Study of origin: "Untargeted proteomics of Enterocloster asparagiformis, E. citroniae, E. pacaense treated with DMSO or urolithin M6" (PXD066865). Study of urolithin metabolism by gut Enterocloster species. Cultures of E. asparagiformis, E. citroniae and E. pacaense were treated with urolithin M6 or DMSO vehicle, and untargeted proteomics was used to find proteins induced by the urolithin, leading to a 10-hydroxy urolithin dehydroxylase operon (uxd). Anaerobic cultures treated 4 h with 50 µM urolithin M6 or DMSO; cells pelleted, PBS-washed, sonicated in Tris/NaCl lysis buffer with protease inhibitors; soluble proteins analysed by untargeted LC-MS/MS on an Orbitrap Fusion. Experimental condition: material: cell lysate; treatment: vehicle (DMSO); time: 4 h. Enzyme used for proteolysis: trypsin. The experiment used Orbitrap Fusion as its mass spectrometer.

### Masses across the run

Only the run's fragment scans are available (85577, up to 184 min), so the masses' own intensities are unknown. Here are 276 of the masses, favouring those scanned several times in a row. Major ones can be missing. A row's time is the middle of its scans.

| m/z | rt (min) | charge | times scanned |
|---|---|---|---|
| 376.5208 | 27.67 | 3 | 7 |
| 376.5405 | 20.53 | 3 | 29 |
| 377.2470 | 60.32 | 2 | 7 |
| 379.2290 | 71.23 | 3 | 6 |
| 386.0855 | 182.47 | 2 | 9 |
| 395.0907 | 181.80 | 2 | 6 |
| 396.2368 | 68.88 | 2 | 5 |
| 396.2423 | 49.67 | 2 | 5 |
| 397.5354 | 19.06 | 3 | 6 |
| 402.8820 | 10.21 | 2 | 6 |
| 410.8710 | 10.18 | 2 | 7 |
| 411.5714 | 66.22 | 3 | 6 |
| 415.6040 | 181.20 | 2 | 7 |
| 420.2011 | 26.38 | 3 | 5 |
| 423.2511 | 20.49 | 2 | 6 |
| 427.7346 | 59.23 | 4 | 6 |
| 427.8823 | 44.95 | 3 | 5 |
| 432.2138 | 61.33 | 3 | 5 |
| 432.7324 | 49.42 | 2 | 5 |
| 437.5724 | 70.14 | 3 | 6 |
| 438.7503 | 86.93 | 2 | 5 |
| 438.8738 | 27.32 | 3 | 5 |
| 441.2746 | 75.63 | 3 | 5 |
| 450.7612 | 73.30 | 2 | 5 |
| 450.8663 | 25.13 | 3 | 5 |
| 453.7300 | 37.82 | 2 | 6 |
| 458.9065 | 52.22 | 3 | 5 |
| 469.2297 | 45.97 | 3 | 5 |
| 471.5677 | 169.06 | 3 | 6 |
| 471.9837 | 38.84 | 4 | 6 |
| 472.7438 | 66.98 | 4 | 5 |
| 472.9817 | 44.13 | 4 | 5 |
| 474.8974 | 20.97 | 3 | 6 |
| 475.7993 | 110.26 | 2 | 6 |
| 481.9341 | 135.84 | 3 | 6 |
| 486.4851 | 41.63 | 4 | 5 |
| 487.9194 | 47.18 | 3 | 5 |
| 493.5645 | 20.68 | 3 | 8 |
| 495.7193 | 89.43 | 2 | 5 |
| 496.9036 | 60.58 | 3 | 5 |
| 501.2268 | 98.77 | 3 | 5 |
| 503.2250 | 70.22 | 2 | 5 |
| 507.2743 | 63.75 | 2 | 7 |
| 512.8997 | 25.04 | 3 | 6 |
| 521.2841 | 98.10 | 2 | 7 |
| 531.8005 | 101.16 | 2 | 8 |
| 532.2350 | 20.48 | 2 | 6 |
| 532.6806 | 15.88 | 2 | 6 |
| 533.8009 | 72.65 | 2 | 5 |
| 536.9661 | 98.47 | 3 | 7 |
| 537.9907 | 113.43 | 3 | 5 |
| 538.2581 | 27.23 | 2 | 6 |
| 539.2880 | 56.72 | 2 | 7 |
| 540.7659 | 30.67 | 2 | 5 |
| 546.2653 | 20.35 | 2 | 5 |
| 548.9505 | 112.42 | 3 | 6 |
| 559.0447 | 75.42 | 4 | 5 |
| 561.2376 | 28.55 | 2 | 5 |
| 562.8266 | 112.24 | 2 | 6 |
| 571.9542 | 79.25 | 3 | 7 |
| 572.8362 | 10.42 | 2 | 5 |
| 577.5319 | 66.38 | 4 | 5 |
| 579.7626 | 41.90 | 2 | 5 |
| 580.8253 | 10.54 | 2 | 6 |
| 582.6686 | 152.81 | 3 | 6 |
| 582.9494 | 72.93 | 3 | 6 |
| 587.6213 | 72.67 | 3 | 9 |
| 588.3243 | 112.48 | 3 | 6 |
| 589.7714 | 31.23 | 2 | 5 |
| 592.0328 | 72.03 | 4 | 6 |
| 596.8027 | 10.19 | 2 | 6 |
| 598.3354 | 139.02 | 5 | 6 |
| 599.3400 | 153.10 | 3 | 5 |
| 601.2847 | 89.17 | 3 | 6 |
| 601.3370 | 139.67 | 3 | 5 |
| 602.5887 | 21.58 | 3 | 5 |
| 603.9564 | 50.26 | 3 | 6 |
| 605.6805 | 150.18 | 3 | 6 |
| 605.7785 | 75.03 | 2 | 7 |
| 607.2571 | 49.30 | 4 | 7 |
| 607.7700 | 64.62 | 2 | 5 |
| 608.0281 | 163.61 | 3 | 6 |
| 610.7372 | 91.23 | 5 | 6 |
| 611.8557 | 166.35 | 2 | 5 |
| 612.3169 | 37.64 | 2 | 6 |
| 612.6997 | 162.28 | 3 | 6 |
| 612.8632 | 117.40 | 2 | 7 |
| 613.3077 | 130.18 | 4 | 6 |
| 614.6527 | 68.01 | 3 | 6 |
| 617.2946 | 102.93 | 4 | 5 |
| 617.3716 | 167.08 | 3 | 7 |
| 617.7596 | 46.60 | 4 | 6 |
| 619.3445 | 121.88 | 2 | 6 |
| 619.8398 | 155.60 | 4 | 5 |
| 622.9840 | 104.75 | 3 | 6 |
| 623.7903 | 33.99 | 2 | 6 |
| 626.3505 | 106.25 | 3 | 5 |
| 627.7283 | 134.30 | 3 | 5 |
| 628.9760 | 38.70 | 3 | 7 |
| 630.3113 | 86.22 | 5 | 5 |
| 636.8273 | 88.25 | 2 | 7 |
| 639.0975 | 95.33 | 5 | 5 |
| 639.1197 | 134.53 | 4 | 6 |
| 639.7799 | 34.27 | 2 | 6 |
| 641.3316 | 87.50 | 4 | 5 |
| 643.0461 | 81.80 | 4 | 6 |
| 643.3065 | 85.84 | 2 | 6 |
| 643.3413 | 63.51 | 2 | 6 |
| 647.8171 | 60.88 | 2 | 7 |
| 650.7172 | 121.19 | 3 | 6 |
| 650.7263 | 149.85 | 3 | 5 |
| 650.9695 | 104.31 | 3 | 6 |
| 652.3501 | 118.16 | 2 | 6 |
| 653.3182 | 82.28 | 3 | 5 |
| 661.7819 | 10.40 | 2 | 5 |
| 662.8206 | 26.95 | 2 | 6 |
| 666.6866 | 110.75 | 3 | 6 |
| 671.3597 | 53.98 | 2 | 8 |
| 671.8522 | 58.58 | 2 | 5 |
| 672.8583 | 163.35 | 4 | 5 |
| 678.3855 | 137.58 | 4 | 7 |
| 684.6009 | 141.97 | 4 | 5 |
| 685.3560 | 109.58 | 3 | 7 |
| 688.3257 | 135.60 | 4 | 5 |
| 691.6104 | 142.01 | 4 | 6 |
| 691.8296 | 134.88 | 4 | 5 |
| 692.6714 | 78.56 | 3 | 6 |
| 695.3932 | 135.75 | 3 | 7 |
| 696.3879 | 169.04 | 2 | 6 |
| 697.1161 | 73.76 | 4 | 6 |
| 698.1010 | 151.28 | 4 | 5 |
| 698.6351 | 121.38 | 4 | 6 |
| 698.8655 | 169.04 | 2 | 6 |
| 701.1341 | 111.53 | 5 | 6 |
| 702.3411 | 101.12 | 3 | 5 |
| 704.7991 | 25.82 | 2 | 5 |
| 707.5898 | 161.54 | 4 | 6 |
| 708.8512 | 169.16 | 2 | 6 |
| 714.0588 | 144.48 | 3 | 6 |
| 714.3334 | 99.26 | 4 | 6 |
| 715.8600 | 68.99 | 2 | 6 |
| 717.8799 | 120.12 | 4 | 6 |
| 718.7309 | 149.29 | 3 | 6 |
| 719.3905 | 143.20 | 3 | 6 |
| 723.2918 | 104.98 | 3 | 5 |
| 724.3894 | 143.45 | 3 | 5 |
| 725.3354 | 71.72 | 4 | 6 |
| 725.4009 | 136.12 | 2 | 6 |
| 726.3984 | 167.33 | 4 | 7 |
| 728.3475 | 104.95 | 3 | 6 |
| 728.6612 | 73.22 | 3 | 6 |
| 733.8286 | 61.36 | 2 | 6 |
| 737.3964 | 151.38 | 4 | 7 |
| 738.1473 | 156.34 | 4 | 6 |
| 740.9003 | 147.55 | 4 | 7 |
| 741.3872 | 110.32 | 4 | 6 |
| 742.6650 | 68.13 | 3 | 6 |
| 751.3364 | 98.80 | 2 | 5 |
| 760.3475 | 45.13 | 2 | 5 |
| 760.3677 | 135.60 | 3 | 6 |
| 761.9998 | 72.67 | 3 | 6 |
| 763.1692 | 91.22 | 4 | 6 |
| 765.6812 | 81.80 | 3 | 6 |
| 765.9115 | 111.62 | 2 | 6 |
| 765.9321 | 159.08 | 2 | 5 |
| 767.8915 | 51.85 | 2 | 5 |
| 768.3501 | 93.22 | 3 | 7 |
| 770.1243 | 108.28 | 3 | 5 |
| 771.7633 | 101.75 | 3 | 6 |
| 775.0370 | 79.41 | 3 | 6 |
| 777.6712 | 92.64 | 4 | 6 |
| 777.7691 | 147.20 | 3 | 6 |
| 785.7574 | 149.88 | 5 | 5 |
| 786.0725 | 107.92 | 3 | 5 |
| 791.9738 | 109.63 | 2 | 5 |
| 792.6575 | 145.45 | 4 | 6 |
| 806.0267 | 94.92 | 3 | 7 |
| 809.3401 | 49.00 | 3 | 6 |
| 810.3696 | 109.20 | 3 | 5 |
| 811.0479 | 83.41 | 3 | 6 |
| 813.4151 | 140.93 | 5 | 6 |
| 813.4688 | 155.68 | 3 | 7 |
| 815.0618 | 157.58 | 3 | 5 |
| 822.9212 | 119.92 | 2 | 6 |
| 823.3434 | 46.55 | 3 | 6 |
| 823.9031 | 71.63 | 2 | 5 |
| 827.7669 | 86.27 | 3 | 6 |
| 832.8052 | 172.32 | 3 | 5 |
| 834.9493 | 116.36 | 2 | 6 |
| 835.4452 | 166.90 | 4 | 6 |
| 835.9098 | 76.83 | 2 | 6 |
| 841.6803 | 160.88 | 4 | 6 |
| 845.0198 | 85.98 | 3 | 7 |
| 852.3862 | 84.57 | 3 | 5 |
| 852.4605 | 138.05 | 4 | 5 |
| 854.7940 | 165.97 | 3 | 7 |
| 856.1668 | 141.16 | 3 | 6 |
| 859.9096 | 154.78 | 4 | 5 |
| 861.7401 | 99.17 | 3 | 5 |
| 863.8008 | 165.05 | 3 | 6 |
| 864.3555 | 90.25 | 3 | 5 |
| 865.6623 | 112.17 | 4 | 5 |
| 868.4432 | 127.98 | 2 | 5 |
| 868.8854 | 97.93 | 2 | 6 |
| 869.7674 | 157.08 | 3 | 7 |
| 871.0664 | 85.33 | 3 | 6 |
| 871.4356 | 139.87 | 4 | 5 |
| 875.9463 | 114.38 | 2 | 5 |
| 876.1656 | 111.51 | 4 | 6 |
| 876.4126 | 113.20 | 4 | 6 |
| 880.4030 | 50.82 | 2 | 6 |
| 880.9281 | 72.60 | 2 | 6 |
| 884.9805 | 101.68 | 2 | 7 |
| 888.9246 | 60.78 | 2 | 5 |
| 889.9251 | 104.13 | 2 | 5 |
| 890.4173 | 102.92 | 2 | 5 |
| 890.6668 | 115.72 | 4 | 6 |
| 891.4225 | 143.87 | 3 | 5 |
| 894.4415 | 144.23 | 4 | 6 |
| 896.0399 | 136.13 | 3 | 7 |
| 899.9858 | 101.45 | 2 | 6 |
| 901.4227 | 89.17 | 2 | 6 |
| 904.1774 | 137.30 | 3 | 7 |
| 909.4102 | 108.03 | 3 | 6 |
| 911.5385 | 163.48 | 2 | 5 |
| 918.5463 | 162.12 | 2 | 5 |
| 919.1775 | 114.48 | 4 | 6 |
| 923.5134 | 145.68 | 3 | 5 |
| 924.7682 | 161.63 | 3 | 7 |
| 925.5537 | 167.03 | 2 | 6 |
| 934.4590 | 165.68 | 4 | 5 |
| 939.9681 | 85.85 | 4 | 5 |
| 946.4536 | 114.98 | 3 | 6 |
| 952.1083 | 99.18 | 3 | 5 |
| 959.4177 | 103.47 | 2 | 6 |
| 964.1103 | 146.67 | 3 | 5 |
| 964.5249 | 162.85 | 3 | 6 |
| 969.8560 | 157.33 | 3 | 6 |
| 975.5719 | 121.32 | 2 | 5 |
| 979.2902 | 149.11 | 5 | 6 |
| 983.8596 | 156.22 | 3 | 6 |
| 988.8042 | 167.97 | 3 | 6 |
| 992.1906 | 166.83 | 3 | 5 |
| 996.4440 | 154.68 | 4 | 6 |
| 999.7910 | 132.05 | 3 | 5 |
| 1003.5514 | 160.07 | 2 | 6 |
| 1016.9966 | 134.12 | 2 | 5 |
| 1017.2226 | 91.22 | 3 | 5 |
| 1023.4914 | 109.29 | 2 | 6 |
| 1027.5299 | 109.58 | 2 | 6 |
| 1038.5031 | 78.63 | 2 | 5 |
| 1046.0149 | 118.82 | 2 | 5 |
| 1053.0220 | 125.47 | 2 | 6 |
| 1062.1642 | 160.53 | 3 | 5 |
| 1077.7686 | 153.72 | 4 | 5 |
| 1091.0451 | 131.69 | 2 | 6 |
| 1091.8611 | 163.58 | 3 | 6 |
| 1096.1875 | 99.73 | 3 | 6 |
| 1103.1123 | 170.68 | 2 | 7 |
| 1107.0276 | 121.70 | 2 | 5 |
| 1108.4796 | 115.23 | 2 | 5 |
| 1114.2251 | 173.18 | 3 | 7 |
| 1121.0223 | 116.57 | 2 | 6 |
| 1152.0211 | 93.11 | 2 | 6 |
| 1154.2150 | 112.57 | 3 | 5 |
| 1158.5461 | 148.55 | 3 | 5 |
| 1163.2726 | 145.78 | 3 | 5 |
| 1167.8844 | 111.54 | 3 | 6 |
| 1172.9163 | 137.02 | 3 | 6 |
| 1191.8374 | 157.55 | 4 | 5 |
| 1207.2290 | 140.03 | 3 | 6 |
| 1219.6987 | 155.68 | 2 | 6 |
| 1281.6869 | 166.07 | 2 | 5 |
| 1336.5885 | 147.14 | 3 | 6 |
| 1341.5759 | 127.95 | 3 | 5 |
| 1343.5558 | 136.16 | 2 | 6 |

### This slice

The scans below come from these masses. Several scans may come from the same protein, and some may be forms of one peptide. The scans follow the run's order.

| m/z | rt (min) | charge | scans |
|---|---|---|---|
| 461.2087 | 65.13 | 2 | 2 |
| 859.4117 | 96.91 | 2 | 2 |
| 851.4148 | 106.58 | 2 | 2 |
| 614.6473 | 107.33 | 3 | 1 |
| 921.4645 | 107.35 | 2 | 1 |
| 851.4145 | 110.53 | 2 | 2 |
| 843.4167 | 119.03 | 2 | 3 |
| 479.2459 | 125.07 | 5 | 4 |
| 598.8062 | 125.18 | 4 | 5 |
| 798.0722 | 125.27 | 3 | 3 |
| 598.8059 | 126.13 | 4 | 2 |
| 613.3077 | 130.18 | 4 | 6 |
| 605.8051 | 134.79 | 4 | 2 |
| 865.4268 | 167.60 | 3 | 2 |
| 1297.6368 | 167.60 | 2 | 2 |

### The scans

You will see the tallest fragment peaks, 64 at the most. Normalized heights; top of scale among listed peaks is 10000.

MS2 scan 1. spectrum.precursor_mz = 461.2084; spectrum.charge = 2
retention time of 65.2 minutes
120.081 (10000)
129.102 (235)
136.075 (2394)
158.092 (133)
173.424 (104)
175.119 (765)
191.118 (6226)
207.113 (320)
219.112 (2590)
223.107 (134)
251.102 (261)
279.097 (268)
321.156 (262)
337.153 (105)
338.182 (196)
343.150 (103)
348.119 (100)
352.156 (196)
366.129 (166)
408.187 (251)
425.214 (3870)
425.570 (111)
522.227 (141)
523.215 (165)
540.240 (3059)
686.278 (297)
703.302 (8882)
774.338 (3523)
Peak annotations: {"imm F": 120.08, "y5": 703.30, "a2": 191.12, "y3": 425.21, "y6": 774.34, "y4": 540.24, "b2": 219.11, "imm Y": 136.08, "y1": 175.12, "y5-NH3": 686.28, "internal YD": 279.10, "y2-NH3": 321.16, "internal SY": 251.10, "y3-NH3": 408.19, "y5++": 352.16, "y2": 338.18, "internal YDS": 366.13, "y4-NH3": 523.22, "y4-H2O": 522.23, "internal SY-CO": 223.11, "y1-NH3": 158.09, "y5-H2O++": 343.15, "internal YDS-H2O": 348.12}
Sequence: FAYDSYR
How sure: 0.99
Protein: Pyruvate, phosphate dikinase (ppdK, A0A3E2VQK9, Enterocloster citroniae)

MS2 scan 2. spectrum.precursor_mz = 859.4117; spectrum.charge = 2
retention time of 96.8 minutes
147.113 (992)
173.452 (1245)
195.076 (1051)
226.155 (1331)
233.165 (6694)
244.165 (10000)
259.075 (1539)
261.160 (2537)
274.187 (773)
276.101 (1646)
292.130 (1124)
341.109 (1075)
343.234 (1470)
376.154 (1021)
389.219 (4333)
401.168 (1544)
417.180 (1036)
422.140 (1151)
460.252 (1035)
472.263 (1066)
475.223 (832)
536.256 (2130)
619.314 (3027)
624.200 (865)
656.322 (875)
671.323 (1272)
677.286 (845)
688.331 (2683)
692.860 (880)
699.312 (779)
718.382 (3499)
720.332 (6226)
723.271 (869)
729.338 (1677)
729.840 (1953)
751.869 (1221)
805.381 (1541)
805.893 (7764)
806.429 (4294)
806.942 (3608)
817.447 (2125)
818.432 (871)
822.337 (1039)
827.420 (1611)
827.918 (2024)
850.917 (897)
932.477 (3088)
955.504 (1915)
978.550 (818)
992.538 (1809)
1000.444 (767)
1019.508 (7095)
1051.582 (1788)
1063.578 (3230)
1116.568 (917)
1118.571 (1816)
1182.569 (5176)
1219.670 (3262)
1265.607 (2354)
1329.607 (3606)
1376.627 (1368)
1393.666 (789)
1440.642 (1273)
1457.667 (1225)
Peak annotations: {"y2": 244.17, "y9": 1019.51, "a2": 233.17, "y12-H2O++": 720.33, "y10": 1182.57, "b3": 389.22, "y11": 1329.61, "y6": 718.38, "y8": 932.48, "y5": 619.31, "b2": 261.16, "y11-CH4SO": 1265.61, "b4": 536.26, "y7": 817.45, "y12++ isotope": 729.84, "y9-CH4SO": 955.50, "y10-CH4SO": 1118.57, "y12++": 729.34, "internal QM[Oxidation]": 276.10, "y3": 343.23, "y2-H2O": 226.16, "y12-NH3": 1440.64, "a5": 671.32, "y12": 1457.67, "internal VM[Oxidation]E": 376.15, "y1": 147.11, "internal VVM[Oxidation]E": 475.22, "y12-CH4SO": 1393.67, "b5": 699.31, "b8": 1000.44}
Sequence: FIQM[Oxidation]YSDVVM[Oxidation]EVPK
How sure: 0.99
Protein: Pyruvate, phosphate dikinase (ppdK, A0A3E2VQK9, Enterocloster citroniae)

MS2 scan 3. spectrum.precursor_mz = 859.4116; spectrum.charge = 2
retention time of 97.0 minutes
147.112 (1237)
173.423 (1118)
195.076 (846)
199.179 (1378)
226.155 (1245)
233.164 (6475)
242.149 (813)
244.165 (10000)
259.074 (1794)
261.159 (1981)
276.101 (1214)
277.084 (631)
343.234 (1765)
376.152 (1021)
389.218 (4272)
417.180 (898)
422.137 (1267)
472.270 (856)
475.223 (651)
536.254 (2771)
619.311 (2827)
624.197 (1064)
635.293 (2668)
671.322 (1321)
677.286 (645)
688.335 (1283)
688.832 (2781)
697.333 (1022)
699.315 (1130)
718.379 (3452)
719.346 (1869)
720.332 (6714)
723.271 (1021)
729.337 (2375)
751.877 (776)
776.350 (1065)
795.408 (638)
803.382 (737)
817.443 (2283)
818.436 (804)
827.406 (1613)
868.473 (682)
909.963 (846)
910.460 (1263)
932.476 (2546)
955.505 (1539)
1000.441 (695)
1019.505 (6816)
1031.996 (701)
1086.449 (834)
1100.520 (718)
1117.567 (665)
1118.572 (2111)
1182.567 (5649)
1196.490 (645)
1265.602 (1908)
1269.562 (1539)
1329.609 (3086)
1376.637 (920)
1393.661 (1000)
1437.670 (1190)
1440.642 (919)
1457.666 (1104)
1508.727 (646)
The same precursor as scan 2 and at about the same time. Recurring here: scan 2's y6, y7, y8, y9, y10, y11, y12 and y12++.
Peak annotations: {"y2": 244.17, "y9": 1019.51, "y12-H2O++": 720.33, "a2": 233.16, "y10": 1182.57, "b3": 389.22, "y6": 718.38, "y11": 1329.61, "y5": 619.31, "b4": 536.25, "y8": 932.48, "y12++": 729.34, "y7": 817.44, "y10-CH4SO": 1118.57, "b2": 261.16, "y11-CH4SO": 1265.60, "internal M[Oxidation]E-H2O": 259.07, "y3": 343.23, "y9-CH4SO": 955.51, "a5": 671.32, "y2-H2O": 226.16, "y1": 147.11, "internal QM[Oxidation]": 276.10, "b5": 699.32, "y12": 1457.67, "y12-CH4SO++": 697.33, "internal VM[Oxidation]E": 376.15, "y12-CH4SO": 1393.66, "y12-NH3": 1440.64, "y4": 472.27, "internal IQ": 242.15, "b8": 1000.44, "y8-CH4SO": 868.47, "internal VVM[Oxidation]E": 475.22, "internal M[Oxidation]E": 277.08}
Sequence: FIQM[Oxidation]YSDVVM[Oxidation]EVPK
How sure: 0.99
Protein: Pyruvate, phosphate dikinase (ppdK, A0A3E2VQK9, Enterocloster citroniae)

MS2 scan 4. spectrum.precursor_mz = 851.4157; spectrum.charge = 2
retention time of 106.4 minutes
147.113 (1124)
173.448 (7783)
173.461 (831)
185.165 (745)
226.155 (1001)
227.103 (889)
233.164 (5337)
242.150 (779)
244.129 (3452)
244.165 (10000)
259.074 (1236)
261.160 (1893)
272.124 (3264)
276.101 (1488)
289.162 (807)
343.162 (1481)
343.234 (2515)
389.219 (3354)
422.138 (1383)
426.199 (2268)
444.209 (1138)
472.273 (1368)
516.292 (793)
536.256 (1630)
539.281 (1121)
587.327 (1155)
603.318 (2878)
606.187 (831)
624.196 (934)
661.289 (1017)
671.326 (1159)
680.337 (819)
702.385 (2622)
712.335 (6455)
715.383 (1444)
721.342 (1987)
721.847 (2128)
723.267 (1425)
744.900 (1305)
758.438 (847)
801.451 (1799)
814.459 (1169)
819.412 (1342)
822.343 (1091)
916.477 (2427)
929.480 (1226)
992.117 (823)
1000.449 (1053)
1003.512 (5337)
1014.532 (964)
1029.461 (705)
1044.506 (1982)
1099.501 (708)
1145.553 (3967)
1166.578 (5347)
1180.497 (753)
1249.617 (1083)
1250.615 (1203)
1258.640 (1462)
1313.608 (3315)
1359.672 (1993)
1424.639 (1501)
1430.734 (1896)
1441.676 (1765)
Relative to scan 3, this peptide measures about 15.99 Da lighter. Recurring here: scan 3's b2, b3, b4, b8, y1, y2, y3 and y4. Shifted by that mass: that scan's y5 to 603.32, y6 to 702.39, y7 to 801.45, y8 to 916.48, y9 to 1003.51.
Peak annotations: {"y2": 244.17, "y12-H2O++": 712.34, "y10": 1166.58, "a2": 233.16, "y9": 1003.51, "b3": 389.22, "y11": 1313.61, "y5": 603.32, "y6": 702.39, "y3": 343.23, "y8": 916.48, "y12++ isotope": 721.85, "y12++": 721.34, "b2": 261.16, "y7": 801.45, "y12": 1441.68, "b4": 536.26, "y12-NH3": 1424.64, "internal QM[Oxidation]": 276.10, "y4": 472.27, "prec-CH4SO++": 819.41, "y11-CH4SO isotope": 1250.62, "y1": 147.11, "y11-CH4SO": 1249.62, "b8": 1000.45, "y2-H2O": 226.16, "internal IQ": 242.15, "b9": 1099.50}
Sequence: FIQM[Oxidation]YSDVVMEVPK
How sure: 0.99
Protein: Pyruvate, phosphate dikinase (ppdK, A0A3E2VQK9, Enterocloster citroniae)

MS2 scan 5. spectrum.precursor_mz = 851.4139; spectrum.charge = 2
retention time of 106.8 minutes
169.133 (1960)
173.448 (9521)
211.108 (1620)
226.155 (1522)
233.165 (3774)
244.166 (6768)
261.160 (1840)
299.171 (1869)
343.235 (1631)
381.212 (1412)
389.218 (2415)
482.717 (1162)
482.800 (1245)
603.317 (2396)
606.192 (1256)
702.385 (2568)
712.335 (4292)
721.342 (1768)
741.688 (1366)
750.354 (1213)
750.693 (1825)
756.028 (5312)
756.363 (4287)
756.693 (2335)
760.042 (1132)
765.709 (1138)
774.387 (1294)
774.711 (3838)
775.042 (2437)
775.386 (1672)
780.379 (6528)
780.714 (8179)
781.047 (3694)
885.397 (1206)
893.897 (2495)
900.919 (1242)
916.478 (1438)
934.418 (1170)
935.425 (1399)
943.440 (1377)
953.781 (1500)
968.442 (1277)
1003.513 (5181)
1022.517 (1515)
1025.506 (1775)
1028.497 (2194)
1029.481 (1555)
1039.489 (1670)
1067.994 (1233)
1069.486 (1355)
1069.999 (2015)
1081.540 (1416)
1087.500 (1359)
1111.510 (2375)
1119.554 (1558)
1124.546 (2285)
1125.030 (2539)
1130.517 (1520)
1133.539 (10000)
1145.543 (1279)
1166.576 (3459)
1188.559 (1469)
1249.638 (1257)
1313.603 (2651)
The same precursor as scan 4 and at about the same time. Shared peaks include that scan's y3, y5, y6, y8, y9, y10, y11 and y12++.
Peak annotations: {"y2": 244.17, "y9": 1003.51, "y12-H2O++": 712.34, "a2": 233.17, "y10": 1166.58, "y11": 1313.60, "y6": 702.39, "b3": 389.22, "y5": 603.32, "b2": 261.16, "y12++": 721.34, "y3": 343.24, "y2-H2O": 226.16, "y8": 916.48}
Sequence: FIQM[Oxidation]YSDVVMEVPK
How sure: 0.99
Protein: Pyruvate, phosphate dikinase (ppdK, A0A3E2VQK9, Enterocloster citroniae)

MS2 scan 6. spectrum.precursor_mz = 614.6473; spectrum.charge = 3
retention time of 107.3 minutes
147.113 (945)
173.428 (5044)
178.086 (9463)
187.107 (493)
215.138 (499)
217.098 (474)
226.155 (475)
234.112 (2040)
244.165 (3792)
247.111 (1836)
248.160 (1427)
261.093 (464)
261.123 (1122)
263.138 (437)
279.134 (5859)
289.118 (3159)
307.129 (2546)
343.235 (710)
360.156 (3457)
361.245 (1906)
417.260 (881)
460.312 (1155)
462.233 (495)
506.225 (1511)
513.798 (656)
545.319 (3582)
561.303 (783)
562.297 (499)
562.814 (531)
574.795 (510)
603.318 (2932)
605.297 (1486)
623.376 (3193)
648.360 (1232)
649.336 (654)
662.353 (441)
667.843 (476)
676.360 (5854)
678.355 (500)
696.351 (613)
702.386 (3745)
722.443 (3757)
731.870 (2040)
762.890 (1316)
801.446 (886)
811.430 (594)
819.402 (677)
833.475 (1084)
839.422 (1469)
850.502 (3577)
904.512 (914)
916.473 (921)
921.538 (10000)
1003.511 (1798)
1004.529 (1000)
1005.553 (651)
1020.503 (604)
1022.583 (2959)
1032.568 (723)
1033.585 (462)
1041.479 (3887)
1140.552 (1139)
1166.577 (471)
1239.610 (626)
Compared with scan 2, the neutral mass is about 124.11 Da heavier. Shared peaks include that scan's y1, y2 and y3.
Peak annotations: {"b5": 676.36, "b8": 1041.48, "y2": 244.17, "y6": 702.39, "b4": 545.32, "internal VME": 360.16, "y5": 603.32, "y9": 1003.51, "b6": 839.42, "a5": 648.36, "b9": 1140.55, "y1": 147.11, "y8": 916.47, "y7": 801.45, "b3": 417.26, "y3": 343.24, "b10": 1239.61, "a6": 811.43, "y2-H2O": 226.16, "y10": 1166.58}
Sequence: RFIQMYSDVVMEVPK
How sure: 0.99
Protein: Pyruvate, phosphate dikinase (ppdK, A0A3E2VQK9, Enterocloster citroniae)

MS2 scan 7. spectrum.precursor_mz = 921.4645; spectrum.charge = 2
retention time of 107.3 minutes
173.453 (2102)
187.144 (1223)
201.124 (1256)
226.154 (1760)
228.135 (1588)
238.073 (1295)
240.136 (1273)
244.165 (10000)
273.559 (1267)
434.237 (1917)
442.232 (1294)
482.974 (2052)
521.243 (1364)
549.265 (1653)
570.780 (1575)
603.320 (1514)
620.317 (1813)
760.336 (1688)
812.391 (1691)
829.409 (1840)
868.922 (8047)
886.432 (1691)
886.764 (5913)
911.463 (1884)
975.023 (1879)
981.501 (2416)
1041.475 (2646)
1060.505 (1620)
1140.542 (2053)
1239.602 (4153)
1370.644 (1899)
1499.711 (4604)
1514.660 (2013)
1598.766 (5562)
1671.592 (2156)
Same neutral mass as scan 6, in a different charge state and at about the same time. Shared peaks include scan 6's b8, b9, b10, y2 and y5.
Peak annotations: {"y2": 244.17, "b13": 1598.77, "b12": 1499.71, "b10": 1239.60, "b8": 1041.48, "b9": 1140.54, "b11": 1370.64, "b10++": 620.32, "y2-H2O": 226.15, "b9++": 570.78, "y5": 603.32, "b8++": 521.24}
Sequence: RFIQMYSDVVMEVPK
How sure: 0.90
Protein: Pyruvate, phosphate dikinase (ppdK, A0A3E2VQK9, Enterocloster citroniae)

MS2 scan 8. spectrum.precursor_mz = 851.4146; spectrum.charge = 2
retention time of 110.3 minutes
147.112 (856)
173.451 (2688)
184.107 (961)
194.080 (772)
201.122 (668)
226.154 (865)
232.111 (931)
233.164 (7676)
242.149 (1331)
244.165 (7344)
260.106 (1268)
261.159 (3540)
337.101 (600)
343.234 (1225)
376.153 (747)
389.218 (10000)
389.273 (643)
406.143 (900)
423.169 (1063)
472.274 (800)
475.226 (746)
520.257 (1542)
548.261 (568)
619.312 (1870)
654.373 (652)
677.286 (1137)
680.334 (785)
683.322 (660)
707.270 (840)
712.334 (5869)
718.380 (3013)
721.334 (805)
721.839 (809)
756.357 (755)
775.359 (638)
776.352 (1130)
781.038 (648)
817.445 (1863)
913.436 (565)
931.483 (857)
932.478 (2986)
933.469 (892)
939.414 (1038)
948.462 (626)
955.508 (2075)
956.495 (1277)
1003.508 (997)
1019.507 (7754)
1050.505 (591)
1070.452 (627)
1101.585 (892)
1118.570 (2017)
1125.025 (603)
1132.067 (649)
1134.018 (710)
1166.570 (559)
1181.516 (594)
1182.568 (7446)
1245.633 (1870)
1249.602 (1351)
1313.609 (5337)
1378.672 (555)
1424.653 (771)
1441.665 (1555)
The same precursor as scan 5, but 4 min later. A modification may sit on another residue here, which would move the fragments between the two sites. Recurring here: scan 5's b2, b3, y2, y3, y11 and y12++.
Peak annotations: {"b3": 389.22, "y9": 1019.51, "a2": 233.16, "y10": 1182.57, "y2": 244.17, "y12-H2O++": 712.33, "y11": 1313.61, "b2": 261.16, "y6": 718.38, "y8": 932.48, "y9-CH4SO": 955.51, "y10-CH4SO": 1118.57, "y5": 619.31, "y7": 817.45, "y12": 1441.67, "b4": 520.26, "y11-CH4SO": 1249.60, "internal IQ": 242.15, "internal QM": 260.11, "y3": 343.23, "internal QMY": 423.17, "internal QM-CO": 232.11, "y2-H2O": 226.15, "y1": 147.11, "y12++ isotope": 721.84, "y12++": 721.33, "y4": 472.27, "y12-NH3": 1424.65, "internal VM[Oxidation]E": 376.15, "b5": 683.32}
Sequence: FIQMYSDVVM[Oxidation]EVPK
How sure: 0.99
Protein: Pyruvate, phosphate dikinase (ppdK, A0A3E2VQK9, Enterocloster citroniae)

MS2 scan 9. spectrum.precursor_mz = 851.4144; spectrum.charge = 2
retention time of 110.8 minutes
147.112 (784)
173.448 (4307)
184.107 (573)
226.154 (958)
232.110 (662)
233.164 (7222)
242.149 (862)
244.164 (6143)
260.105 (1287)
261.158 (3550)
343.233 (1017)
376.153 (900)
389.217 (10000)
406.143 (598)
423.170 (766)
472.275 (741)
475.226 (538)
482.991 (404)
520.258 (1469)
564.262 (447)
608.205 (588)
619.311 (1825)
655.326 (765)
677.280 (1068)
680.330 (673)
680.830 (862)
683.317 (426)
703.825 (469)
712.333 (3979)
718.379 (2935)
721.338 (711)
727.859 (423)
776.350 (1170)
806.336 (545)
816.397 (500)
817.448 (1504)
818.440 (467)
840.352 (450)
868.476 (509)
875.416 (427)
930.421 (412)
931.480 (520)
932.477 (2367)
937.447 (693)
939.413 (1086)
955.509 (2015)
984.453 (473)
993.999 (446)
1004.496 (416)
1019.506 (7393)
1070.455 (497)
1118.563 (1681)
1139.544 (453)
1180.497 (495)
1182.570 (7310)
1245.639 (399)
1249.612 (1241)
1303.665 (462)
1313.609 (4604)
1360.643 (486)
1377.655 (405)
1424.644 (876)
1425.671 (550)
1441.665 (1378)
The same precursor as scan 8 and at about the same time. Shared peaks include scan 8's y6, y7, y8, y9, y10, y11, y12 and y12++.
Peak annotations: {"b3": 389.22, "y9": 1019.51, "y10": 1182.57, "a2": 233.16, "y2": 244.16, "y11": 1313.61, "y12-H2O++": 712.33, "b2": 261.16, "y6": 718.38, "y8": 932.48, "y9-CH4SO": 955.51, "y5": 619.31, "y10-CH4SO": 1118.56, "y7": 817.45, "b4": 520.26, "y12": 1441.67, "internal QM": 260.11, "y11-CH4SO": 1249.61, "y3": 343.23, "y2-H2O": 226.15, "internal VM[Oxidation]E": 376.15, "y12-NH3": 1424.64, "internal IQ": 242.15, "y1": 147.11, "internal QMY": 423.17, "a5": 655.33, "y4": 472.28, "y12++": 721.34, "internal QM-CO": 232.11, "y8-CH4SO": 868.48, "b8": 984.45, "b5": 683.32}
Sequence: FIQMYSDVVM[Oxidation]EVPK
How sure: 0.99
Protein: Pyruvate, phosphate dikinase (ppdK, A0A3E2VQK9, Enterocloster citroniae)

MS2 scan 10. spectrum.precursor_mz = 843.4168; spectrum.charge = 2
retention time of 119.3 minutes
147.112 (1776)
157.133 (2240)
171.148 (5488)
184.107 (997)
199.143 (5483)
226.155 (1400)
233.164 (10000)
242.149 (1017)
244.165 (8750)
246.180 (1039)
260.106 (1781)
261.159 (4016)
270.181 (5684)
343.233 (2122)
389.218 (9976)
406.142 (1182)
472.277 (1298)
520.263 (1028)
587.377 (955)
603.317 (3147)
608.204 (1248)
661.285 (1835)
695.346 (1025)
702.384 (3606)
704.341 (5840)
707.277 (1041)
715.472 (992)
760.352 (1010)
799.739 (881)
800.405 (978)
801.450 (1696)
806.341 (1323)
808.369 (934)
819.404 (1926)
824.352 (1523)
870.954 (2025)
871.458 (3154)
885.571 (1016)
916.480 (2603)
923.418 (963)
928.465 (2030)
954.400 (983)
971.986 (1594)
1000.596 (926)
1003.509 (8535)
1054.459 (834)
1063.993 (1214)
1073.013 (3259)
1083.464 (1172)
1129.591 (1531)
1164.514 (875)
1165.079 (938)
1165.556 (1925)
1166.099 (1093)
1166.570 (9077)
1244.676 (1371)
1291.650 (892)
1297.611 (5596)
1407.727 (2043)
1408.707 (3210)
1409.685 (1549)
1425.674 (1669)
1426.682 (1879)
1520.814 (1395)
Compared with scan 5, the neutral mass is about 15.99 Da lighter. Shared peaks include scan 5's b3, y2, y3, y5, y6, y8, y9 and y10. Moved by the same mass: that scan's y11 to 1297.61.
Peak annotations: {"a2": 233.16, "b3": 389.22, "y10": 1166.57, "y2": 244.17, "y9": 1003.51, "y12-H2O++": 704.34, "y11": 1297.61, "internal VV-CO": 171.15, "internal VV": 199.14, "b2": 261.16, "y6": 702.38, "y5": 603.32, "y8": 916.48, "y3": 343.23, "y12 isotope": 1426.68, "internal QM": 260.11, "y1": 147.11, "y7": 801.45, "y12": 1425.67, "y2-H2O": 226.16, "y4": 472.28, "b4": 520.26, "internal IQ": 242.15}
Sequence: FIQMYSDVVMEVPK
How sure: 0.99
Protein: Pyruvate, phosphate dikinase (ppdK, A0A3E2VQK9, Enterocloster citroniae)

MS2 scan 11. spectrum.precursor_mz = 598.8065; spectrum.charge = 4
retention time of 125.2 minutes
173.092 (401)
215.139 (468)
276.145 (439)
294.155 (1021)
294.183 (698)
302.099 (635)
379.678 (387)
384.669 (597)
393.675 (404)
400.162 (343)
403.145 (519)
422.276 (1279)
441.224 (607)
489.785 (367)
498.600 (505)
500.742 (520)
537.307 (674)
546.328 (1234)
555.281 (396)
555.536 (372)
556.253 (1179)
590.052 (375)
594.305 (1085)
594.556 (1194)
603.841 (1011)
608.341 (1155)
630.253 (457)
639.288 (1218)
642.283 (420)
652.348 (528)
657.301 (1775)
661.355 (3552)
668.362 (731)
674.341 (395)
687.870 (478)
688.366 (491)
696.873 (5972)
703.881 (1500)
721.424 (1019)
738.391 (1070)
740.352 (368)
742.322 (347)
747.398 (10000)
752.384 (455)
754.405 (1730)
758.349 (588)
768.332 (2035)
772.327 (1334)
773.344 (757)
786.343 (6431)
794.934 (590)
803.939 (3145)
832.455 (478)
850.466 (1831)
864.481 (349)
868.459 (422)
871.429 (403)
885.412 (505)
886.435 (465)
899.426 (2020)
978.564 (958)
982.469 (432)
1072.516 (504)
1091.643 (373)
Peak annotations: {"y13++": 747.40, "b7": 786.34, "y12++": 696.87, "y11++": 661.36, "y14++": 803.94, "b7-H2O": 768.33, "b8": 899.43, "y7": 850.47, "b6": 657.30, "y3": 422.28, "y9++": 546.33, "b6-H2O": 639.29, "prec-NH3++++": 594.56, "b5": 556.25, "y5": 608.34, "prec-H2O++++": 594.31, "y13-H2O++": 738.39, "b3": 294.16, "y6": 721.42, "y10++": 603.84, "y8": 978.56, "y2": 294.18, "y4": 537.31, "internal ADD": 302.10, "b4": 441.22, "b7-H2O++": 384.67, "y14-H2O++": 794.93, "a7": 758.35, "y11-H2O++": 652.35, "b9++": 500.74, "internal TADD": 403.15, "y13+++": 498.60, "y12-NH3++": 688.37, "y12-H2O++": 687.87, "y7-H2O": 832.46, "internal LT": 215.14, "b3-H2O": 276.15, "b9-H2O": 982.47, "y15++": 868.46, "b12-H2O++": 642.28, "b7++": 393.68, "a8": 871.43, "internal TA": 173.09, "y9": 1091.64, "y8++": 489.79, "internal HFD": 400.16}
Sequence: GVHFDTELTADDLKELADKFK
How sure: 0.99
Protein: Pyruvate, phosphate dikinase (ppdK, A0A3E2VQK9, Enterocloster citroniae)

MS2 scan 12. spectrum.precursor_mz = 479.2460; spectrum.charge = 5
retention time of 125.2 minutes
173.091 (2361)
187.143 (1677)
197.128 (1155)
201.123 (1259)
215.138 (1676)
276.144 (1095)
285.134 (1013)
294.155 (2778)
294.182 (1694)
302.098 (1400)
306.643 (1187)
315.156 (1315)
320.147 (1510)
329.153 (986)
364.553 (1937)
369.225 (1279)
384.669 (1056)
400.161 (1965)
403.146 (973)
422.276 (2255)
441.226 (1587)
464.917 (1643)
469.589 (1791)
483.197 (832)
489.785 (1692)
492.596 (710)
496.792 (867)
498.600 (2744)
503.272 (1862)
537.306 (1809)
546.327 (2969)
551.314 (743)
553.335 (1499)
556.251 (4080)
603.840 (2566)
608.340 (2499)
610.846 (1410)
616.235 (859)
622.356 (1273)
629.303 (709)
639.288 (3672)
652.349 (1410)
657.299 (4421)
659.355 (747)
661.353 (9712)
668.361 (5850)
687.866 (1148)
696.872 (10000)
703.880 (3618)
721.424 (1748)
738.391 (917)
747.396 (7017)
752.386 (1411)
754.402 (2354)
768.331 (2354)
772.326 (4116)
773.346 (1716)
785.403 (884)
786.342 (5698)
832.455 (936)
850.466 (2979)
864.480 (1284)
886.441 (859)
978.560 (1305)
Same neutral mass as scan 11, at another charge and at about the same time. The peaks in common include scan 11's y8, y8++, y9++, y10++, y11++, y12++, y13++ and y13+++.
Peak annotations: {"y12++": 696.87, "y11++": 661.35, "y13++": 747.40, "b7": 786.34, "b6": 657.30, "b5": 556.25, "b6-H2O": 639.29, "y7": 850.47, "y9++": 546.33, "b3": 294.16, "y13+++": 498.60, "y10++": 603.84, "y5": 608.34, "internal TA": 173.09, "b7-H2O": 768.33, "y3": 422.28, "internal HFD": 400.16, "y9+++": 364.55, "y4": 537.31, "y6": 721.42, "y2": 294.18, "y8++": 489.79, "internal LT-CO": 187.14, "internal LT": 215.14, "y12+++": 464.92, "b4": 441.23, "b6-H2O++": 320.15, "y11-H2O++": 652.35, "internal ADD": 302.10, "y8": 978.56, "internal LT-H2O": 197.13, "y12-H2O++": 687.87, "b3-H2O": 276.14, "b7-H2O++": 384.67, "internal HF": 285.13, "b6++": 329.15, "internal TADD": 403.15, "y7-H2O": 832.46, "y13-H2O++": 738.39, "a6": 629.30}
Sequence: GVHFDTELTADDLKELADKFK
How sure: 0.99
Protein: Pyruvate, phosphate dikinase (ppdK, A0A3E2VQK9, Enterocloster citroniae)

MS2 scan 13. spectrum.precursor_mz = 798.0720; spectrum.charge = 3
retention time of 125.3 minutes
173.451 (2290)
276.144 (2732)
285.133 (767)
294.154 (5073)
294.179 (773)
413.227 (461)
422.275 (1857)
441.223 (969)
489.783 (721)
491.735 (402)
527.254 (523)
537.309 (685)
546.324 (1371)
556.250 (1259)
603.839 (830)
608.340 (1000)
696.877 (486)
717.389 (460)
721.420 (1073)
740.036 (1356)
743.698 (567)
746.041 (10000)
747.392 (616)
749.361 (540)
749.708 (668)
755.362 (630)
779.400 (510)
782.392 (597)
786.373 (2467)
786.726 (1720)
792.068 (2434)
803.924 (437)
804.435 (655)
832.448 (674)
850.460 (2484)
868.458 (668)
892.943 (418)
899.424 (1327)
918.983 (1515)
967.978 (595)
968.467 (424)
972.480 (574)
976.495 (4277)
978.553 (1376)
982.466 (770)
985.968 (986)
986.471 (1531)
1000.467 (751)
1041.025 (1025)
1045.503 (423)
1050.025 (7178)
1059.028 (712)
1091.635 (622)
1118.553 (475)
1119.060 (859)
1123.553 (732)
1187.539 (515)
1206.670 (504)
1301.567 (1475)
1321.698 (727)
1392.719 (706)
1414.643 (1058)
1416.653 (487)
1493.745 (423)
The same neutral mass as scan 12, in a different charge state and at about the same time. The peaks in common include that scan's y6, y7, y8, y8++, y9++, y10++, y12++ and y13++.
Peak annotations: {"y19+++": 746.04, "b19++": 1050.03, "b3": 294.15, "y17++": 976.50, "b3-H2O": 276.14, "y7": 850.46, "prec-H2O+++": 792.07, "y3": 422.28, "b18++ isotope": 986.47, "y16++": 918.98, "b12": 1301.57, "y8": 978.55, "y9++": 546.32, "b8": 899.42, "b5": 556.25, "y6": 721.42, "b13": 1414.64, "b19-H2O++": 1041.03, "y5": 608.34, "b18++": 985.97, "b4": 441.22, "y19++ isotope": 1119.06, "y10++": 603.84, "y2": 294.18, "b9-H2O": 982.47, "internal HF": 285.13, "b9": 1000.47, "b20++": 1123.55, "y11": 1321.70, "y8++": 489.78, "y12": 1392.72, "y4": 537.31, "y7-H2O": 832.45, "y15++": 868.46, "y9": 1091.64, "y13++": 747.39, "y17-NH3++": 967.98, "a9": 972.48, "b10-H2O++": 527.25, "y10": 1206.67, "y12++": 696.88, "y19++": 1118.55, "a4": 413.23, "y14++": 803.92, "b16++": 892.94, "b9-H2O++": 491.74}
Sequence: GVHFDTELTADDLKELADKFK
How sure: 0.99
Protein: Pyruvate, phosphate dikinase (ppdK, A0A3E2VQK9, Enterocloster citroniae)

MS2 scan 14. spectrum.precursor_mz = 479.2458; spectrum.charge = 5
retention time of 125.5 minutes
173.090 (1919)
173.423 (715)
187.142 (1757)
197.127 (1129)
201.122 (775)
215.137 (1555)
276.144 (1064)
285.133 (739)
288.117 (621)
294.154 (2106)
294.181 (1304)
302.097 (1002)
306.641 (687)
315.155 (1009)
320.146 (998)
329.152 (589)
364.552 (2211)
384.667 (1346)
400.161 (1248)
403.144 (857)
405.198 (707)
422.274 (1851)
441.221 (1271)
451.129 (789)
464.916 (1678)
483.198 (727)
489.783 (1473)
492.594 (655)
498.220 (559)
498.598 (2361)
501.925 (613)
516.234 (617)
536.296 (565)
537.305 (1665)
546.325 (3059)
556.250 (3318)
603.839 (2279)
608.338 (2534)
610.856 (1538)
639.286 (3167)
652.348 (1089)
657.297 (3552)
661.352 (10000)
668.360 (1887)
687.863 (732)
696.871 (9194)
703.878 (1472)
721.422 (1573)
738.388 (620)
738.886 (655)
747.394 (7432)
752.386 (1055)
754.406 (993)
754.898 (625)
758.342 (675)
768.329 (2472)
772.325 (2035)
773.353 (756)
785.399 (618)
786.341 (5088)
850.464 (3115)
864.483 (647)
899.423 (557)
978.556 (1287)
The same precursor as scan 12 and at about the same time. The peaks in common include scan 12's y9++, y9+++, y10++, y11++, y12++, y12+++, y13++ and y13+++.
Peak annotations: {"y11++": 661.35, "y12++": 696.87, "y13++": 747.39, "b7": 786.34, "b6": 657.30, "b5": 556.25, "b6-H2O": 639.29, "y7": 850.46, "y9++": 546.33, "y5": 608.34, "b7-H2O": 768.33, "y13+++": 498.60, "y10++": 603.84, "y9+++": 364.55, "b3": 294.15, "internal TA": 173.09, "y3": 422.27, "internal LT-CO": 187.14, "y12+++": 464.92, "y4": 537.31, "y6": 721.42, "internal LT": 215.14, "y8++": 489.78, "b7-H2O++": 384.67, "y2": 294.18, "y8": 978.56, "b4": 441.22, "internal HFD": 400.16, "internal LT-H2O": 197.13, "y11-H2O++": 652.35, "b3-H2O": 276.14, "internal ADD": 302.10, "b6-H2O++": 320.15, "internal TADD": 403.14, "internal HF": 285.13, "y12-H2O++": 687.86, "a7": 758.34, "y13-NH3++": 738.89, "internal TAD": 288.12, "y13-H2O++": 738.39, "b6++": 329.15, "y14+++": 536.30, "b8": 899.42}
Sequence: GVHFDTELTADDLKELADKFK
How sure: 0.99
Protein: Pyruvate, phosphate dikinase (ppdK, A0A3E2VQK9, Enterocloster citroniae)

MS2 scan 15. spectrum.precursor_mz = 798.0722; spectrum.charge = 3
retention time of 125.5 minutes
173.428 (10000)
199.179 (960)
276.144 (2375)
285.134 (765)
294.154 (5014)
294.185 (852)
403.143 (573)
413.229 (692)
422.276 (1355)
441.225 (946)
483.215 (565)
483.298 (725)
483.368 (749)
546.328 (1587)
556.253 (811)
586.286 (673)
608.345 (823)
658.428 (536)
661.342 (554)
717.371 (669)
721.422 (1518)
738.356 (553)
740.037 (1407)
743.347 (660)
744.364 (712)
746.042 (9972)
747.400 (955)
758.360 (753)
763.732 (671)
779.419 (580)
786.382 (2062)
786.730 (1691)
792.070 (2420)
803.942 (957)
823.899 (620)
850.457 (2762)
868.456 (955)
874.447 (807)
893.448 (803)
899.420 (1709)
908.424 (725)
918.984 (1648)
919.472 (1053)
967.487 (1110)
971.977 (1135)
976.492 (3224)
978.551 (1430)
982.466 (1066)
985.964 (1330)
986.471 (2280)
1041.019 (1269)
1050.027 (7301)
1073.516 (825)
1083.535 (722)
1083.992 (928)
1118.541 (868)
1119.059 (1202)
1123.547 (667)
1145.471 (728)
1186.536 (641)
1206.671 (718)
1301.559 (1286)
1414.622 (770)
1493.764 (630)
Same precursor as scan 13 and at about the same time. The peaks in common include scan 13's y10, y13++, y14++, y15++, y16++, y17++, y19++ and y19+++.
Peak annotations: {"y19+++": 746.04, "b19++": 1050.03, "b3": 294.15, "y17++": 976.49, "y7": 850.46, "prec-H2O+++": 792.07, "b3-H2O": 276.14, "b18++ isotope": 986.47, "b8": 899.42, "y16++": 918.98, "y9++": 546.33, "y6": 721.42, "y8": 978.55, "y3": 422.28, "b18++": 985.96, "b12": 1301.56, "b19-H2O++": 1041.02, "y17-H2O++": 967.49, "b9-H2O": 982.47, "y14++": 803.94, "y13++": 747.40, "y15++": 868.46, "b4": 441.23, "y19++": 1118.54, "y2": 294.19, "y5": 608.35, "b5": 556.25, "b13": 1414.62, "internal HF": 285.13, "y10": 1206.67, "a4": 413.23, "b20++": 1123.55, "b11": 1186.54, "y13": 1493.76, "internal TADD": 403.14, "y11++": 661.34}
Sequence: GVHFDTELTADDLKELADKFK
How sure: 0.99
Protein: Pyruvate, phosphate dikinase (ppdK, A0A3E2VQK9, Enterocloster citroniae)

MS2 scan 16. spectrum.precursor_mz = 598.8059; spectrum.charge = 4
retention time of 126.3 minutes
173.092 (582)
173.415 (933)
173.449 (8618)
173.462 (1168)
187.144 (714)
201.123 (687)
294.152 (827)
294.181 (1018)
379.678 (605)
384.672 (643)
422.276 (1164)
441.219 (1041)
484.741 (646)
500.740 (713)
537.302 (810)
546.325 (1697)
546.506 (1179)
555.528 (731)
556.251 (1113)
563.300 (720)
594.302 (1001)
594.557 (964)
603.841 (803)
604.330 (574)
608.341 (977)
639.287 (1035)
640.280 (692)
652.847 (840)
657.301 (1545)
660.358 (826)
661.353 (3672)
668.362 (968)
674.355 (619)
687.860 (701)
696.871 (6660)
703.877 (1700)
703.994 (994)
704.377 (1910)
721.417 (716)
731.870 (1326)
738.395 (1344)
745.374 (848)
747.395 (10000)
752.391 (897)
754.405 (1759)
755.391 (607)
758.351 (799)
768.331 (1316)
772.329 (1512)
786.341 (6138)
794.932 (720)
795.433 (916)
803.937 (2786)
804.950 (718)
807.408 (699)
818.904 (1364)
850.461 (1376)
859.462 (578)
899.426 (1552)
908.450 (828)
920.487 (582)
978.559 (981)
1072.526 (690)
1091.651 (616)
Same neutral mass as scan 15, in a different charge state. The peaks in common include that scan's y5, y6, y7, y8, y9++, y11++, y13++ and y14++.
Peak annotations: {"y13++": 747.40, "y12++": 696.87, "b7": 786.34, "y11++": 661.35, "y14++": 803.94, "y9++": 546.33, "b8": 899.43, "b6": 657.30, "y7": 850.46, "y13-H2O++": 738.40, "b7-H2O": 768.33, "y3": 422.28, "b5": 556.25, "b4": 441.22, "b6-H2O": 639.29, "y2": 294.18, "prec-H2O++++": 594.30, "y8": 978.56, "y5": 608.34, "prec-H2O++++ isotope": 594.56, "y14-H2O++ isotope": 795.43, "b3": 294.15, "y4": 537.30, "y10++": 603.84, "a7": 758.35, "y14-H2O++": 794.93, "y6": 721.42, "b9++": 500.74, "y12-H2O++": 687.86, "b7-H2O++": 384.67, "y9": 1091.65, "internal TA": 173.09, "y15-H2O++": 859.46}
Sequence: GVHFDTELTADDLKELADKFK
How sure: 0.99
Protein: Pyruvate, phosphate dikinase (ppdK, A0A3E2VQK9, Enterocloster citroniae)

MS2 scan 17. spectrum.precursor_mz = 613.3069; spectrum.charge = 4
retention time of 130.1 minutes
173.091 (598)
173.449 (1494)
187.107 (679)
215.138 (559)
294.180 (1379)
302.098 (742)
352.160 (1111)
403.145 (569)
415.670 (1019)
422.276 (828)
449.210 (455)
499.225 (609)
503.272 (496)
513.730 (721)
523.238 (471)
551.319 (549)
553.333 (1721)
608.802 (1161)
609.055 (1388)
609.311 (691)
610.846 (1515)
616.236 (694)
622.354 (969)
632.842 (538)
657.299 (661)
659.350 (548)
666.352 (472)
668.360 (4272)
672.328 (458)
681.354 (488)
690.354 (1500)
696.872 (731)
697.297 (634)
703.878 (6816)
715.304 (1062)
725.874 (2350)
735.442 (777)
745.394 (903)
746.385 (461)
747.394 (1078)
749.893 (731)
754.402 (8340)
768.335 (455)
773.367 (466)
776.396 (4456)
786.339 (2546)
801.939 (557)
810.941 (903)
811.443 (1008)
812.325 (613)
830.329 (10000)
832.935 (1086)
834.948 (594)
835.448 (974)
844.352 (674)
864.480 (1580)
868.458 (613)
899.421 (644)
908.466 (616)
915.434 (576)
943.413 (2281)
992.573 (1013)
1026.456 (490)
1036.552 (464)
Peak annotations: {"y13++": 776.40, "b7": 786.34, "y12++": 725.87, "y11++": 690.35, "prec-NH3++++": 609.06, "y2": 294.18, "prec-H2O++++": 608.80, "y14++": 832.94, "internal ADD": 302.10, "prec-NH3++++ isotope": 609.31, "b6": 657.30, "b8": 899.42, "y7": 908.47, "internal VHFD": 499.23, "internal TADD": 403.15, "y10++": 632.84, "y11-H2O++": 681.35, "y5": 666.35, "y8": 1036.55, "b7-H2O": 768.34}
Sequence: GVHFDTELTADDLKELADK[Carboxymethyl]FK
How sure: 0.45
Close rivals: GVHFDTELTADDLK[Carboxymethyl]ELADKFK 0.10
These differ only in where the modification sits.
Protein: Pyruvate, phosphate dikinase (ppdK, A0A3E2VQK9, Enterocloster citroniae), if the peptide is right

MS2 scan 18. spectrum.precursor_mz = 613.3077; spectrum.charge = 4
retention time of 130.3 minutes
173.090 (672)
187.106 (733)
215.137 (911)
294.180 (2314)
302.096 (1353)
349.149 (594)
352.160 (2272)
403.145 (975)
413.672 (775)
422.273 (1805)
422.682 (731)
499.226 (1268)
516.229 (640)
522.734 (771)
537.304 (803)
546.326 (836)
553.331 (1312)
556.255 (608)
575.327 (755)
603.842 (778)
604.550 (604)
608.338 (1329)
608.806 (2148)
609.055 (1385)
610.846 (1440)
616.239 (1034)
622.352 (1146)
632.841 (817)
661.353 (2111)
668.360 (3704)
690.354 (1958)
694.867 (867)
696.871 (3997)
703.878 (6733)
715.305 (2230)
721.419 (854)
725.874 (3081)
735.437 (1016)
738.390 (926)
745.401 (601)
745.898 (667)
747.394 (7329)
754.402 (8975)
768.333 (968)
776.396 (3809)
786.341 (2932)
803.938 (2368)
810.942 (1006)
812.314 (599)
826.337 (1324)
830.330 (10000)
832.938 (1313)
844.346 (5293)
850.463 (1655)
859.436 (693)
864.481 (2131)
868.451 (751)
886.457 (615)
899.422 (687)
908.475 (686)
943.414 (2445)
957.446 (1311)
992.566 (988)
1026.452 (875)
Peak annotations: none made
Sequence: unknown

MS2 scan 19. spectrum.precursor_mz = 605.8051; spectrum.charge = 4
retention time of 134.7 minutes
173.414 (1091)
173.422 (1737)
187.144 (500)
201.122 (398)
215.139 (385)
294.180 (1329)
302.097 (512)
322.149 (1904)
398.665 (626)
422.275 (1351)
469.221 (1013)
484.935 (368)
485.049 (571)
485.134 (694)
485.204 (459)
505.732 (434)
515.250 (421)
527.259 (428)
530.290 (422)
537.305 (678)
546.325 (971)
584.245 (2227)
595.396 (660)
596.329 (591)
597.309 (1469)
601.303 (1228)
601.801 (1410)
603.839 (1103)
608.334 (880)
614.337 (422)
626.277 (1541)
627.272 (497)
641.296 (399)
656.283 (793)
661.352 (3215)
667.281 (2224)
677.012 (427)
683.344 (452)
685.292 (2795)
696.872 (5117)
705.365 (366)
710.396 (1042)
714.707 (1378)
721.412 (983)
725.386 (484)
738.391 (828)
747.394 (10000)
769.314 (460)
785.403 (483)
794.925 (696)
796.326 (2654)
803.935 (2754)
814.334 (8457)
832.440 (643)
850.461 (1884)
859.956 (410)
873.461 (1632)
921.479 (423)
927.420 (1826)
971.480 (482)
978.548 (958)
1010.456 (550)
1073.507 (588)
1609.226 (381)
Compared with scan 11, this peptide measures about 27.99 Da heavier. Recurring here: that scan's y5, y7, y9++, y10++, y11++, y12++, y13++ and y14++. Shifted by that mass: scan 11's b3 to 322.15, b4 to 469.22, b5 to 584.25, b6 to 685.29, b7 to 814.33.
Peak annotations: {"y13++": 747.39, "b7": 814.33, "y12++": 696.87, "y11++": 661.35, "b6": 685.29, "y14++": 803.94, "b7-H2O": 796.33, "b5": 584.25, "b6-H2O": 667.28, "b3": 322.15, "y7": 850.46, "b8": 927.42, "y3": 422.28, "y2": 294.18, "prec-H2O++++": 601.30, "y10++": 603.84, "b4": 469.22, "y9++": 546.33, "y5": 608.33, "y13-H2O++": 738.39, "y14-H2O++": 794.93, "y4": 537.31, "b7-H2O++": 398.67, "b9-H2O": 1010.46, "internal ADD": 302.10, "internal LT-CO": 187.14, "b9-H2O++": 505.73, "internal LT": 215.14}
Sequence: [Formyl]-GVHFDTELTADDLKELADKFK
How sure: 0.85
Protein: Pyruvate, phosphate dikinase (ppdK, A0A3E2VQK9, Enterocloster citroniae)

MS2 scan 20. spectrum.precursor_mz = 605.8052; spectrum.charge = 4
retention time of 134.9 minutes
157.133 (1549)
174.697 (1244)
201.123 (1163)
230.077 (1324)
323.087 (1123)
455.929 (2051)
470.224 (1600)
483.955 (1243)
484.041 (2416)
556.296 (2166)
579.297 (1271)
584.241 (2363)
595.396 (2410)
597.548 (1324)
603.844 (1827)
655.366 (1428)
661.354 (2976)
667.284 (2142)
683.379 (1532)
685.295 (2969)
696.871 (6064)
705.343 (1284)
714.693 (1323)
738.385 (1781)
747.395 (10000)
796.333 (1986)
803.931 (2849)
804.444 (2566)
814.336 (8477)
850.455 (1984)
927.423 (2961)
Peak annotations: {"y13++": 747.40, "b7": 814.34, "y12++": 696.87, "y11++": 661.35, "b6": 685.30, "b8": 927.42, "y14++": 803.93, "b5": 584.24, "b6-H2O": 667.28, "b7-H2O": 796.33, "y7": 850.46, "y10++": 603.84, "y13-H2O++": 738.39}
Sequence: [Formyl]-GVHFDTELTADDLKELADKFK
How sure: 0.35
Protein: Pyruvate, phosphate dikinase (ppdK, A0A3E2VQK9, Enterocloster citroniae), if the peptide is right

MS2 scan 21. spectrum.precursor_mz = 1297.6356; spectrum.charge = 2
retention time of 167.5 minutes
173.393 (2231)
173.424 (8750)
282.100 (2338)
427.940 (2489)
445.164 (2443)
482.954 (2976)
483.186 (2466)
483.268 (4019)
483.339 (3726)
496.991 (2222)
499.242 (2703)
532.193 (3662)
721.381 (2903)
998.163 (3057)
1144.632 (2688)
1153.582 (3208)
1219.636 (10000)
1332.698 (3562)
Peak annotations: {"y12": 1219.64, "internal PGMMD": 532.19, "y13": 1332.70, "y7": 721.38}
Sequence: ASMPGMMDTILNLGLNDVAVEGFAK
How sure: 0.60
Protein: Pyruvate, phosphate dikinase (ppdK, A0A3E2VQK9, Enterocloster citroniae), if the peptide is right

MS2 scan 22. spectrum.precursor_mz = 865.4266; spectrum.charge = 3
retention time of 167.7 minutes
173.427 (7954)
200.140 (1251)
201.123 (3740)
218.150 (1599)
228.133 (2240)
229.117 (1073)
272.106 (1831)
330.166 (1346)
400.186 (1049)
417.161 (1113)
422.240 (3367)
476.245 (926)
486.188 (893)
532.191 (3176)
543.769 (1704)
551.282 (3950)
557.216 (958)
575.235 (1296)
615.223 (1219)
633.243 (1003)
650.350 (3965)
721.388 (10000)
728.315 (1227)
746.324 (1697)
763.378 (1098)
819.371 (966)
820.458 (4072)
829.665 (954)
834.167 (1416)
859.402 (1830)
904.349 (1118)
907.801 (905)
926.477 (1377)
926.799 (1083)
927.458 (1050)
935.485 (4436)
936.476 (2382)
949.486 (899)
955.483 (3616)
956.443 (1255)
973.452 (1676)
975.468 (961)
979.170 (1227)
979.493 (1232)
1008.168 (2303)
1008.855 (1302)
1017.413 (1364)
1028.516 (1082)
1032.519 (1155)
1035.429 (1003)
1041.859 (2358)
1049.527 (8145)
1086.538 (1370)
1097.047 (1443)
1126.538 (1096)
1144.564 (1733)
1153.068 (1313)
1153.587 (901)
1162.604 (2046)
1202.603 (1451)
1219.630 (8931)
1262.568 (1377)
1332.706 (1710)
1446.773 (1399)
Peak annotations: {"y7": 721.39, "y12": 1219.63, "y10": 1049.53, "y9": 935.49, "y8": 820.46, "y6": 650.35, "y5": 551.28, "y2-NH3": 201.12, "y4": 422.24, "internal PGMMD": 532.19, "internal LN": 228.13, "y11": 1162.60, "b3-H2O": 272.11, "y22-NH3++": 1144.56, "y13": 1332.71, "y2": 218.15, "y12-NH3": 1202.60, "y14": 1446.77, "b12": 1262.57, "b10-H2O": 1017.41, "internal DTI": 330.17, "y22++": 1153.07, "b6": 575.24, "y2-H2O": 200.14, "internal MPGM": 417.16, "internal VE": 229.12, "internal GLND": 400.19, "b10": 1035.43, "b6-H2O": 557.22}
Sequence: ASMPGMMDTILNLGLNDVAVEGFAK
How sure: 0.99
Protein: Pyruvate, phosphate dikinase (ppdK, A0A3E2VQK9, Enterocloster citroniae)

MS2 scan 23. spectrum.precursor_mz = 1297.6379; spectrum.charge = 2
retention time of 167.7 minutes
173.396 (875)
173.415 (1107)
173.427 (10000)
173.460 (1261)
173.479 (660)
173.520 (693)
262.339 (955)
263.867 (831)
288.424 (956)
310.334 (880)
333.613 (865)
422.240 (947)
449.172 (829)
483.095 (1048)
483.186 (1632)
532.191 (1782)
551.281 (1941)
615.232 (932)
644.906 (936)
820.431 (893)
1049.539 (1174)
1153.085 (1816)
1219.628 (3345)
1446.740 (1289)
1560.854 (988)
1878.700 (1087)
The same neutral mass as scan 22, at another charge and at about the same time. The peaks in common include scan 22's y4, y5, y10, y12 and y22++.
Peak annotations: {"y12": 1219.63, "y5": 551.28, "y22++": 1153.09, "internal PGMMD": 532.19, "y14": 1446.74, "y10": 1049.54, "y4": 422.24}
Sequence: ASMPGMMDTILNLGLNDVAVEGFAK
How sure: 0.90
Protein: Pyruvate, phosphate dikinase (ppdK, A0A3E2VQK9, Enterocloster citroniae)

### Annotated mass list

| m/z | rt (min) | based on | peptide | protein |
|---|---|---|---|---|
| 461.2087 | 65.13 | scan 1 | FAYDSYR | ppdK |
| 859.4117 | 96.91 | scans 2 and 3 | FIQM[Oxidation]YSDVVM[Oxidation]EVPK | ppdK |
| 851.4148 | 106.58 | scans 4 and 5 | FIQM[Oxidation]YSDVVMEVPK | ppdK |
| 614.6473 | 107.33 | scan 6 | RFIQMYSDVVMEVPK | ppdK |
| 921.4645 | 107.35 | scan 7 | RFIQMYSDVVMEVPK | ppdK |
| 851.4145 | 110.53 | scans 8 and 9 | FIQMYSDVVM[Oxidation]EVPK | ppdK |
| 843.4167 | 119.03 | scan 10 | FIQMYSDVVMEVPK | ppdK |
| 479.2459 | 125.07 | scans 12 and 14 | GVHFDTELTADDLKELADKFK | ppdK |
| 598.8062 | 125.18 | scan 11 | GVHFDTELTADDLKELADKFK | ppdK |
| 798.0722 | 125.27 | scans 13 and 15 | GVHFDTELTADDLKELADKFK | ppdK |
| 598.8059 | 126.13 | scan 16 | GVHFDTELTADDLKELADKFK | ppdK |
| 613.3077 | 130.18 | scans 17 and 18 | GVHFDTELTADDLKELADK[Carboxymethyl]FK (only a guess) | ppdK, if the peptide is right |
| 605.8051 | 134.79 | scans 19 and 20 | [Formyl]-GVHFDTELTADDLKELADKFK | ppdK |
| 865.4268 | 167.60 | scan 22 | ASMPGMMDTILNLGLNDVAVEGFAK | ppdK |
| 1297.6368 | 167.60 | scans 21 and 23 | ASMPGMMDTILNLGLNDVAVEGFAK | ppdK |

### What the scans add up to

- Scans 1, 2, 3, 4, 5, 6, 7, 8, 9, 10, 11, 12, 13, 14, 15, 16, 19, 22 and 23: 5 peptides of Pyruvate, phosphate dikinase (ppdK, A0A3E2VQK9, Enterocloster citroniae). These scans cover residues 97-121, 128-149 and 164-184 of its 876 residues. Scans 17, 20 and 21 may belong here too.